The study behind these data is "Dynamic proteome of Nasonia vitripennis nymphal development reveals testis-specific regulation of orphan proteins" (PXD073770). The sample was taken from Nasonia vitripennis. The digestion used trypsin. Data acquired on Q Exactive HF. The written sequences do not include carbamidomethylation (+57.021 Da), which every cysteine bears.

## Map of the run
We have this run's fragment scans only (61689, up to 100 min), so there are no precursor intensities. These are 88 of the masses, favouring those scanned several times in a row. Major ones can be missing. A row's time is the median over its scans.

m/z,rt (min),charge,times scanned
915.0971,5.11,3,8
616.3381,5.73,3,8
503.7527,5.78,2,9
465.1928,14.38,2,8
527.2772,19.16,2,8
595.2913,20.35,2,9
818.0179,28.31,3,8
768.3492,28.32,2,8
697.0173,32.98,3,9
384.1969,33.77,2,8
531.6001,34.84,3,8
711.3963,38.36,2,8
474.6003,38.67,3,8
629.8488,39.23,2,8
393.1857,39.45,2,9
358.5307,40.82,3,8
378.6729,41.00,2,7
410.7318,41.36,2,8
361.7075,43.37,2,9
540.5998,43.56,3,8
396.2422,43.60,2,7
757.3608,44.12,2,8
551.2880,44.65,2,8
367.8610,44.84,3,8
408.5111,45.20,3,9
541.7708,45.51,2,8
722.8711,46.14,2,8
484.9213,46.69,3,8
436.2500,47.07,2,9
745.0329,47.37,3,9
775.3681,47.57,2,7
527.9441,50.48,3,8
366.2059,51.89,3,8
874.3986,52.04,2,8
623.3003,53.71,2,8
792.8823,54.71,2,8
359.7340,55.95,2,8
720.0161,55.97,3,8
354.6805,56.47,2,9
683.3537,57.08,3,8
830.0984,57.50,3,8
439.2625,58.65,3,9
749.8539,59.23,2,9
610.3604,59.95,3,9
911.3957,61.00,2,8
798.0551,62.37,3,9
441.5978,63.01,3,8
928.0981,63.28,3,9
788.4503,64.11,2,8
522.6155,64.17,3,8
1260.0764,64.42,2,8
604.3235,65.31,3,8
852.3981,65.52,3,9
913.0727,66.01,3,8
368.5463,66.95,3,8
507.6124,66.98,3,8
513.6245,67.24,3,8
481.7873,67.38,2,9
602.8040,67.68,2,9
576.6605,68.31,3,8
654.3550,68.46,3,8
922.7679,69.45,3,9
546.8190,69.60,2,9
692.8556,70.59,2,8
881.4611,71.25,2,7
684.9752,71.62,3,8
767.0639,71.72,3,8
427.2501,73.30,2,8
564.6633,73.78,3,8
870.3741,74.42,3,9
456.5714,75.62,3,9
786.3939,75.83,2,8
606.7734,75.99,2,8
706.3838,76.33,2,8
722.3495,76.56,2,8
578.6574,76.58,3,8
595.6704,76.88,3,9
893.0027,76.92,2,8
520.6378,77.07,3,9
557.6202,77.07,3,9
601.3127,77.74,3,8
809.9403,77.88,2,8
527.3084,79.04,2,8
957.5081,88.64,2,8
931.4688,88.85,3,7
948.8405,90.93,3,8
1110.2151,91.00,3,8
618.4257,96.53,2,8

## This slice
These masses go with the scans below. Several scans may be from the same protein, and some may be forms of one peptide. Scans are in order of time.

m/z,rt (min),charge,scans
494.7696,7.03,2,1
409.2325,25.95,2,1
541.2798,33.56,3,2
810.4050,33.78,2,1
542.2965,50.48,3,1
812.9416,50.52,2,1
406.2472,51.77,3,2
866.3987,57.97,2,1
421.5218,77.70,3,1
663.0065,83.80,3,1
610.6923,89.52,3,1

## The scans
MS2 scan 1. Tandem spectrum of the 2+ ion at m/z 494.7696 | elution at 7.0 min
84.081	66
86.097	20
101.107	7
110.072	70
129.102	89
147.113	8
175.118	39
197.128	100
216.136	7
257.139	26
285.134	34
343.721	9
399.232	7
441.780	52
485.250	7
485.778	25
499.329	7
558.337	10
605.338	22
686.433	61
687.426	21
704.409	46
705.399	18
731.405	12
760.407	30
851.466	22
Potential peptides: {"HFVTGGSKR": 0.99}
Fragment assignments: {"K-NH3 immonium": 84.081, "K immonium": 101.107, "H immonium": 110.072, "y1": 175.118, "a2": 257.139, "b2": 285.134, "b4": 485.250, "y6": 605.338, "y7": 704.409, "y8": 851.466}

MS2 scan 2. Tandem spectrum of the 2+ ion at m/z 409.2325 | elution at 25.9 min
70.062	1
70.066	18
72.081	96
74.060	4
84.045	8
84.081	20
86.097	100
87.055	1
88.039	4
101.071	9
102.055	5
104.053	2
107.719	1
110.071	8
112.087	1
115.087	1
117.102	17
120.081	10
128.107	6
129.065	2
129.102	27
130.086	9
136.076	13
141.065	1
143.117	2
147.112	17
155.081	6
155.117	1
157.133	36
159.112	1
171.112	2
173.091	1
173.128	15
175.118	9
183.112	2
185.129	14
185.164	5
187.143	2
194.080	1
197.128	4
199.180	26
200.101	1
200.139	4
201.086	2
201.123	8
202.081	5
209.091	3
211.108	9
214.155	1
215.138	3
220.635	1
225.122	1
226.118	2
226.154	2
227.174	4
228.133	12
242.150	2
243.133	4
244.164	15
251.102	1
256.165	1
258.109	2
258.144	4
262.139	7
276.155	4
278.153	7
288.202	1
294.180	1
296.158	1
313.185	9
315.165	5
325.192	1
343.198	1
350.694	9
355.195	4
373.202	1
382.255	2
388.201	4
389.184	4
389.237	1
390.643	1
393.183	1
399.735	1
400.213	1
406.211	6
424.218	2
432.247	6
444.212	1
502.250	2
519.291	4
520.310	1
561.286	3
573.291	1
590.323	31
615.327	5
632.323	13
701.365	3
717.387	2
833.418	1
Potential peptides: {"VQALQMK": 0.99}
Fragment assignments: {"V immonium": 72.081, "Q-NH3 immonium": 84.045, "K-NH3 immonium": 84.081, "L/I immonium": 86.097, "Q immonium": 101.071, "M immonium": 104.053, "y1-H2O": 129.102, "y1-NH3": 130.086, "y1": 147.112, "int AL-CO": 157.133, "int AL": 185.129, "int QA": 200.101, "a2": 200.139, "b2-NH3": 211.108, "int LQ-CO": 214.155, "b2": 228.133, "int LQ": 242.150, "y2": 278.153, "int QAL": 313.185, "y3-H2O": 388.201, "y3-NH3": 389.184, "y3": 406.211, "y4": 519.291, "y5": 590.323, "y6-NH3": 701.365}

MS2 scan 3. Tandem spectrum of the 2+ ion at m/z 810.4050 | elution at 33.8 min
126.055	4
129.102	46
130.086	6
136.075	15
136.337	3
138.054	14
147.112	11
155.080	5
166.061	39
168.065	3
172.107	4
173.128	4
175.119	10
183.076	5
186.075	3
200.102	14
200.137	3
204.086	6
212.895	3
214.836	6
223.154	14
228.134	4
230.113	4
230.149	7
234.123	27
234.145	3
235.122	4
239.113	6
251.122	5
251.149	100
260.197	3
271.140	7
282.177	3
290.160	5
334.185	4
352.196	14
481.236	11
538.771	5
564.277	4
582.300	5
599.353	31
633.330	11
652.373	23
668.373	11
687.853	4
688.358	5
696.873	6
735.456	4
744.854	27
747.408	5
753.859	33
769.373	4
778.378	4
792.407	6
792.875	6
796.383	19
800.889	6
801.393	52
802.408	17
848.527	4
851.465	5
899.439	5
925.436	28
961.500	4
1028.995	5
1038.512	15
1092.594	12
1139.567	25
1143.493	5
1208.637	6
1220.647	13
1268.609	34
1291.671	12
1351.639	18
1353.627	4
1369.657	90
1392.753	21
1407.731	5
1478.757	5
Potential peptides: {"IHTETLEYNSAVSR": 0.99}
Fragment assignments: {"Y immonium": 136.075, "y1": 175.119, "a2": 223.154, "int HT": 239.113, "b2": 251.149, "b3-H2O": 334.185, "b3": 352.196, "b4": 481.236, "b5-H2O": 564.277, "y6": 633.330, "y13-H2O^2": 744.854, "y13^2": 753.859, "y7-H2O": 778.378, "y7": 796.383, "precursor-H2O^2": 801.393, "y8": 925.436, "y9": 1038.512, "y10": 1139.567, "y11": 1268.609, "y12-H2O": 1351.639, "y12": 1369.657}

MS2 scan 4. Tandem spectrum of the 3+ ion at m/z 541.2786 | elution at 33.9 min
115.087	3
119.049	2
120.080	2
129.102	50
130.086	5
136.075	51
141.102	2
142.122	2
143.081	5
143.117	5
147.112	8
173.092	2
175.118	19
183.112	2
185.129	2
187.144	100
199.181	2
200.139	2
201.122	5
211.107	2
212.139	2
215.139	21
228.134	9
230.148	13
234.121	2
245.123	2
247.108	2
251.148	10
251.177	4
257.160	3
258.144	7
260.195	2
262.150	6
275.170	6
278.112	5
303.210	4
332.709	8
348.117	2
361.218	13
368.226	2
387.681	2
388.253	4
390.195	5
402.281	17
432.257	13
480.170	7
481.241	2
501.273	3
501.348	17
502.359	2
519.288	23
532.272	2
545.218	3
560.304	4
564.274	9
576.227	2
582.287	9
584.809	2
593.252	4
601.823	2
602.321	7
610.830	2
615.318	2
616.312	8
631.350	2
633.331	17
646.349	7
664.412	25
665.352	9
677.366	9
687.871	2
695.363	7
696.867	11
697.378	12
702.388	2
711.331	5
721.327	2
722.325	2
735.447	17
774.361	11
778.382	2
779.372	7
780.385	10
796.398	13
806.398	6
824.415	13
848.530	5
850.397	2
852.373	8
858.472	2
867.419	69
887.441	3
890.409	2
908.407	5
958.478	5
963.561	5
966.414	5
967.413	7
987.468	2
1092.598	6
Potential peptides: {"IHTETLEYNSAVSR picked at isotope +2": 0.99}
Fragment assignments: {"Y immonium": 136.075, "y1": 175.118, "y2-NH3": 245.123, "b2": 251.148, "int SAV": 258.144, "y2": 262.150, "y3": 361.218, "y4": 432.257, "b4": 481.241, "y5-H2O": 501.273, "y5": 519.288, "b5-H2O": 564.274, "b5": 582.287, "y6-H2O": 615.318, "y6-NH3": 616.312, "y6": 633.331, "b6-H2O": 677.366, "b6": 695.363, "y7-H2O": 778.382, "y7-NH3": 779.372, "y7": 796.398, "b7-H2O": 806.398, "b7": 824.415, "y8-NH3": 908.407, "b8": 987.468}

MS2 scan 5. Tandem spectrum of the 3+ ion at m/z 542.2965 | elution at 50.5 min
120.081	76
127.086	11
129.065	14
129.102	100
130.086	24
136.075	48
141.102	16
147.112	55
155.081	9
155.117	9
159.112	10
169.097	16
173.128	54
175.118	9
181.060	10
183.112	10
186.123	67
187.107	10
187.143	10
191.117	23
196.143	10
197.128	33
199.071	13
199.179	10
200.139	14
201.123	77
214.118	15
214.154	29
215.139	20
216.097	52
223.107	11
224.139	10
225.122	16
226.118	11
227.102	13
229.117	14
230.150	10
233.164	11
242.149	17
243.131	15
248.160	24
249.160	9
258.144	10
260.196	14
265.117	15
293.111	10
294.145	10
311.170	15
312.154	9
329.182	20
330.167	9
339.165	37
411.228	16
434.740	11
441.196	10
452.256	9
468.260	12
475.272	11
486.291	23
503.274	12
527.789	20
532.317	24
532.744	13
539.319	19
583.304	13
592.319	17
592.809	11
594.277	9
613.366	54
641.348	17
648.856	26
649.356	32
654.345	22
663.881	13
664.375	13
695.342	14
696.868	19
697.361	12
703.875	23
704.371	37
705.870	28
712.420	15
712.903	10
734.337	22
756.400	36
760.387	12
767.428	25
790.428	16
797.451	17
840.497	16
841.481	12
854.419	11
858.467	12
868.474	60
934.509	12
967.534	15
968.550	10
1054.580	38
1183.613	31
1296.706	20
Potential peptides: {"LSQLESVTLDKYTK": 0.99}
Fragment assignments: {"y1-H2O": 129.102, "y1-NH3": 130.086, "Y immonium": 136.075, "y1": 147.112, "a2": 173.128, "b2-H2O": 183.112, "b2": 201.123, "y2-H2O": 230.150, "y2": 248.160, "b3-H2O": 311.170, "b3-NH3": 312.154, "b3": 329.182, "int LES": 330.167, "y3": 411.228, "y7^2": 434.740, "y8-H2O^2": 475.272, "y9^2": 527.789, "y4": 539.319, "y10-H2O^2": 583.304, "y10^2": 592.319, "y11^2": 648.856, "y11^2 isotope": 649.356, "y5": 654.345, "y12-H2O^2": 703.875, "y12-NH3^2": 704.371, "y13^2": 756.400, "y6": 767.428, "b8": 858.467, "y7": 868.474, "y8": 967.534, "y9": 1054.580, "y10": 1183.613, "y11": 1296.706}

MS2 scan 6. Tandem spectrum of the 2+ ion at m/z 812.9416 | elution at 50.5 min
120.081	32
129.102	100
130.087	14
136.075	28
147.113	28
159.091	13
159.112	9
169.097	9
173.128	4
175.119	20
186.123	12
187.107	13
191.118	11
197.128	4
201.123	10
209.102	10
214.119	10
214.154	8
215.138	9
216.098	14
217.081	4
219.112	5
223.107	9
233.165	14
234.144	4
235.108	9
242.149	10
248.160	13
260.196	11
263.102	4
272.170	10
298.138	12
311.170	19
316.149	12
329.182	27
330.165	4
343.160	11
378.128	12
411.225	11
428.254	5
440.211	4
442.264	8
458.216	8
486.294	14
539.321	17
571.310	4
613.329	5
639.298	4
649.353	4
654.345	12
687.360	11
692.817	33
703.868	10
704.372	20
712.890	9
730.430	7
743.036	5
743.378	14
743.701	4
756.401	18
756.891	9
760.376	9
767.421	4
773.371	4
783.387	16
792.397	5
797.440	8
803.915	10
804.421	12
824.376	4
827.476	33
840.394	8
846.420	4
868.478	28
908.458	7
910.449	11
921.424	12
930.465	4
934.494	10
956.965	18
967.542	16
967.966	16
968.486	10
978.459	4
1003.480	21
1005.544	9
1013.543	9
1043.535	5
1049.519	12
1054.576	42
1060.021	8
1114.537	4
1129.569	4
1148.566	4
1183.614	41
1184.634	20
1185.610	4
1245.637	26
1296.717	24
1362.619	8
The same neutral mass as scan 5, in a different charge state and at about the same time. Shared peaks include scan 5's y5, y6, y7, y8, y9, y10, y11 and y13^2.
Potential peptides: {"LSQLESVTLDKYTK": 0.99}
Fragment assignments: {"y1-H2O": 129.102, "y1-NH3": 130.087, "Y immonium": 136.075, "y1": 147.113, "a2": 173.128, "b2": 201.123, "y2": 248.160, "int ESV-H2O": 298.138, "b3-H2O": 311.170, "int ESV": 316.149, "b3": 329.182, "int LES": 330.165, "y3": 411.225, "b4": 442.264, "y4": 539.321, "b5": 571.310, "y5": 654.345, "y12-H2O^2": 703.868, "y12-NH3^2": 704.372, "y12^2": 712.890, "y13^2": 756.401, "y6": 767.421, "precursor-NH3^2": 804.421, "y7": 868.478, "y8": 967.542, "y9": 1054.576, "y10": 1183.614, "y11": 1296.717}

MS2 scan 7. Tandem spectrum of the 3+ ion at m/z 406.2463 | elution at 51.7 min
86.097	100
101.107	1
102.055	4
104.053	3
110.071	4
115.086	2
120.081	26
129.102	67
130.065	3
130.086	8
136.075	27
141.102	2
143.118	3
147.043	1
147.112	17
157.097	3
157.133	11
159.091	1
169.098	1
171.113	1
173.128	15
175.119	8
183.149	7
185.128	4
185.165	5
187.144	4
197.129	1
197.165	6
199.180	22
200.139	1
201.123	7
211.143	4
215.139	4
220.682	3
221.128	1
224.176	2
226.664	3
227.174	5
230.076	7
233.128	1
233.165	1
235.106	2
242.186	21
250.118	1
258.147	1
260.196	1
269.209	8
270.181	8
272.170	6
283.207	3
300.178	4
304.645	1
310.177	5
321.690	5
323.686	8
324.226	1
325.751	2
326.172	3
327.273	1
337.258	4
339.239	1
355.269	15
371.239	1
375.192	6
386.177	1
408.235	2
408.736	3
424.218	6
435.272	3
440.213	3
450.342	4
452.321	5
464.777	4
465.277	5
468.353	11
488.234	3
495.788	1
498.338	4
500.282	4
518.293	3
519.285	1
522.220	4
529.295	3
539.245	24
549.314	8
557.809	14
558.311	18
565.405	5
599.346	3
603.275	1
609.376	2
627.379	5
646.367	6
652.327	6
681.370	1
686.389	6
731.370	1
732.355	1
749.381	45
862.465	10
Potential peptides: {"LLKIPIDNYK": 0.99}
Fragment assignments: {"L/I immonium": 86.097, "K immonium": 101.107, "y1-H2O": 129.102, "y1-NH3": 130.086, "Y immonium": 136.075, "y1": 147.112, "int IP-CO": 183.149, "a2": 199.180, "int IP": 211.143, "b2": 227.174, "int DN": 230.076, "int LK": 242.186, "b5^2": 283.207, "y2": 310.177, "int IPI": 324.226, "int PID": 326.172, "a3": 327.273, "b3-H2O": 337.258, "int KIP": 339.239, "b3": 355.269, "y6^2": 375.192, "y3": 424.218, "int PIDN": 440.213, "b4-H2O": 450.342, "int LKIP": 452.321, "b4": 468.353, "y8^2": 495.788, "y4-NH3": 522.220, "y4": 539.245, "b5": 565.405, "int PIDNY": 603.275, "y5": 652.327, "y6-H2O": 731.370, "y6-NH3": 732.355, "y6": 749.381, "y7": 862.465}

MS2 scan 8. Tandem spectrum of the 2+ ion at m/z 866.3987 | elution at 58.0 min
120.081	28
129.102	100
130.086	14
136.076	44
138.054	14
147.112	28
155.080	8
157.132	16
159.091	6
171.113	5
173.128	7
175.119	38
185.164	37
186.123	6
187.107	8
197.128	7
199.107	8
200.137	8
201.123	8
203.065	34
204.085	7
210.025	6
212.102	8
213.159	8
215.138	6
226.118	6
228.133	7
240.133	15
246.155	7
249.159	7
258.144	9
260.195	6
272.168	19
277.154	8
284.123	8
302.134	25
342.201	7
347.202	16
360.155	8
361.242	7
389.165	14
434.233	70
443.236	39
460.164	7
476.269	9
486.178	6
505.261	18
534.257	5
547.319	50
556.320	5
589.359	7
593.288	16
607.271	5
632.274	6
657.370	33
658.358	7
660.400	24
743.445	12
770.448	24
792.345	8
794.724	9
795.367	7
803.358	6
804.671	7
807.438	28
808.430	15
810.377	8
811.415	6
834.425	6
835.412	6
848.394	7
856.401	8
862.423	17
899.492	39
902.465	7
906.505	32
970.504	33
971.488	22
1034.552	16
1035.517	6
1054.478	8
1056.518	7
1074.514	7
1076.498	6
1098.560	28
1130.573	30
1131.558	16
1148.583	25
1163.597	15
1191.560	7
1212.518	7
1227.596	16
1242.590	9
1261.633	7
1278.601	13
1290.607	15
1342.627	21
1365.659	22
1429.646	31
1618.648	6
Potential peptides: {"SDVSDEQYM[Oxidation]ILSTAR picked at isotope +1": 0.99}
Fragment assignments: {"Y immonium": 136.076, "y1": 175.119, "b2": 203.065, "y2": 246.155, "b3-H2O": 284.123, "b3": 302.134, "y3": 347.202, "b4": 389.165, "y4": 434.233, "int SDEQ": 460.164, "b5-H2O": 486.178, "y5": 547.319, "y6": 660.400, "y7": 807.438, "y8-CH4SO": 906.505, "y8": 970.504, "y9": 1098.560, "y10-CH4SO": 1163.597, "y10": 1227.596, "y11": 1342.627, "y12-CH4SO": 1365.659, "y12": 1429.646}

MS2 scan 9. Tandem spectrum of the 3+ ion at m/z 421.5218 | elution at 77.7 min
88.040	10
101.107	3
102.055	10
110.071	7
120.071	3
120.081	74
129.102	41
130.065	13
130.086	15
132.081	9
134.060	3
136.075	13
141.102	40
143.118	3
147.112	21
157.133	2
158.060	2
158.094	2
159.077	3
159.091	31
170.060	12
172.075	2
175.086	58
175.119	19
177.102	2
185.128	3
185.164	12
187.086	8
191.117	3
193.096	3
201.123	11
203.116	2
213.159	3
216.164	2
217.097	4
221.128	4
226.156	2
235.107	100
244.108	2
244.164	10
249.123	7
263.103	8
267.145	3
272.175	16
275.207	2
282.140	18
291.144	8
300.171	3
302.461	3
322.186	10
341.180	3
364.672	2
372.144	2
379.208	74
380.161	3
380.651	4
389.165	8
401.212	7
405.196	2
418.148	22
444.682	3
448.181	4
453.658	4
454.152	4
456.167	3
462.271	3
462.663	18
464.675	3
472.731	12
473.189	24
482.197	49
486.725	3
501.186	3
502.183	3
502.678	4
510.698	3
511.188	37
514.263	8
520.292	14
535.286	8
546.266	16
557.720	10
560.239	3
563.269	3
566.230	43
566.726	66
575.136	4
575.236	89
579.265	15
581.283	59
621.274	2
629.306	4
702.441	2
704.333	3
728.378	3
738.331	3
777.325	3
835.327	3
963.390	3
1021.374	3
Potential peptides: unassigned

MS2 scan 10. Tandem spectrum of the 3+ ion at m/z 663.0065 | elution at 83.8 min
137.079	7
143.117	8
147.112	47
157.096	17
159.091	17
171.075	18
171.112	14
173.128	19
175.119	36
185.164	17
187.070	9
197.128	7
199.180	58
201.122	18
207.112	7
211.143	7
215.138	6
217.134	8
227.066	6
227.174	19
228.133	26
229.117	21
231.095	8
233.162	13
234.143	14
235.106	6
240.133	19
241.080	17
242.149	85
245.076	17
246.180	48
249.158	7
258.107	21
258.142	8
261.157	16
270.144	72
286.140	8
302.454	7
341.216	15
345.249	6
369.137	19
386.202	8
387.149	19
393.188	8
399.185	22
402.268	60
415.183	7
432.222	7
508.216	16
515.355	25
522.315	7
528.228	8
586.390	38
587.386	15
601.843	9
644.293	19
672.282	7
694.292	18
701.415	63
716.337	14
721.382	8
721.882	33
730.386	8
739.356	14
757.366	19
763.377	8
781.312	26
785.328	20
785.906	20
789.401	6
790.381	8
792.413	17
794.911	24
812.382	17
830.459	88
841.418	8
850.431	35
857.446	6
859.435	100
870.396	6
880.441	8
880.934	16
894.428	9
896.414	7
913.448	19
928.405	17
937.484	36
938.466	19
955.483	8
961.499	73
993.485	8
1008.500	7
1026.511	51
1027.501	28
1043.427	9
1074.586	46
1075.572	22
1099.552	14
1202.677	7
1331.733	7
Potential peptides: {"[Acetyl]-AGVEEQEKLMEDAIGVVK": 0.99}
Fragment assignments: {"int IG-CO": 143.117, "y1": 147.112, "int GV": 157.096, "b2": 171.075, "int IG": 171.112, "y3^2": 173.128, "int DA": 187.070, "int VE-CO": 201.122, "int ED-H2O": 227.066, "int VE": 229.117, "int EK-H2O": 240.133, "a3": 242.149, "int ED": 245.076, "y2": 246.180, "int EQ": 258.107, "int EK": 258.142, "b3": 270.144, "int GVE": 286.140, "int AIGV": 341.216, "y3": 345.249, "int EEQ-H2O": 369.137, "int QEK": 386.202, "int EEQ": 387.149, "b4": 399.185, "y4": 402.268, "int GVEE": 415.183, "y5": 515.355, "b5": 528.228, "y6": 586.390, "y11^2": 601.843, "y7": 701.415, "y13-H2O^2": 721.382, "y13-NH3^2": 721.882, "y13^2": 730.386, "b7": 785.328, "y14-H2O^2": 785.906, "y14^2": 794.911, "y8": 830.459, "y15-H2O^2": 850.431, "y15^2": 859.435, "y17^2": 937.484, "y9": 961.499, "b9-H2O": 1008.500, "b9": 1026.511, "y10": 1074.586, "y11": 1202.677, "y12": 1331.733}

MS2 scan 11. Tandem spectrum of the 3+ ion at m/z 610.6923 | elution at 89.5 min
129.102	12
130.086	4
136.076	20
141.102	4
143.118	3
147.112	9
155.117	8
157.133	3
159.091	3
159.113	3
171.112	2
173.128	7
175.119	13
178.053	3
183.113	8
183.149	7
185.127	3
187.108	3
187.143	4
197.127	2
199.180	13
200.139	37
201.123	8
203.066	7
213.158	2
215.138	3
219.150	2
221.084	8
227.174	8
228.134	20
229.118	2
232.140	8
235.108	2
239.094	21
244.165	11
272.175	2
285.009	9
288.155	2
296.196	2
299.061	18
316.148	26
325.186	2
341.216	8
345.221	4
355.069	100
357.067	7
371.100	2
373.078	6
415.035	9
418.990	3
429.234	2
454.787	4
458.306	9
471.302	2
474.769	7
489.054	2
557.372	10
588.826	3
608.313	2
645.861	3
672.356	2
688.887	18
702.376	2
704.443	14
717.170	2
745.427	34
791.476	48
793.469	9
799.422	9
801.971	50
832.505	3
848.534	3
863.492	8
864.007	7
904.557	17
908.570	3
Potential peptides: {"NIIISLIDRLAAFSQR": 0.90}
Fragment assignments: {"y1": 175.119, "a2": 200.139, "b2": 228.134, "b3": 341.216, "int SLID": 429.234, "y8^2": 474.769, "y10^2": 588.826, "y5": 608.313, "y12^2": 688.887, "y13^2": 745.427, "y14-NH3^2": 793.469, "y14^2": 801.971}

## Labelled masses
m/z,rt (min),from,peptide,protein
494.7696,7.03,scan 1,HFVTGGSKR,Vacuolar protein sorting-associated protein 35 (A0A7M7G6D6)
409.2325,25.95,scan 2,VQALQMK,Vacuolar protein sorting-associated protein 35 (A0A7M7G6D6)
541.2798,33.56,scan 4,IHTETLEYNSAVSR picked at isotope +2,Vacuolar protein sorting-associated protein 35 (A0A7M7G6D6)
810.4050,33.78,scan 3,IHTETLEYNSAVSR,Vacuolar protein sorting-associated protein 35 (A0A7M7G6D6)
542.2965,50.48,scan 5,LSQLESVTLDKYTK,Vacuolar protein sorting-associated protein 35 (A0A7M7G6D6)
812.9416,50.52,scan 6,LSQLESVTLDKYTK,Vacuolar protein sorting-associated protein 35 (A0A7M7G6D6)
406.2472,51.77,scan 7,LLKIPIDNYK,Vacuolar protein sorting-associated protein 35 (A0A7M7G6D6)
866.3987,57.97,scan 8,SDVSDEQYM[Oxidation]ILSTAR picked at isotope +1,Vacuolar protein sorting-associated protein 35 (A0A7M7G6D6)
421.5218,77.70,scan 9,unassigned,-
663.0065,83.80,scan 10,[Acetyl]-AGVEEQEKLMEDAIGVVK,Vacuolar protein sorting-associated protein 35 (A0A7M7G6D6)
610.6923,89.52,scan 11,NIIISLIDRLAAFSQR,Vacuolar protein sorting-associated protein 35 (A0A7M7G6D6)

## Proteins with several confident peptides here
- Scans 1, 2, 3, 4, 5, 6, 7, 8, 10 and 11: 8 peptides of Vacuolar protein sorting-associated protein 35 (100120819, A0A7M7G6D6). These scans cover residues 2-26, 221-234, 291-306, 387-400, 405-414, 503-517 and 519-527 of its 799 residues.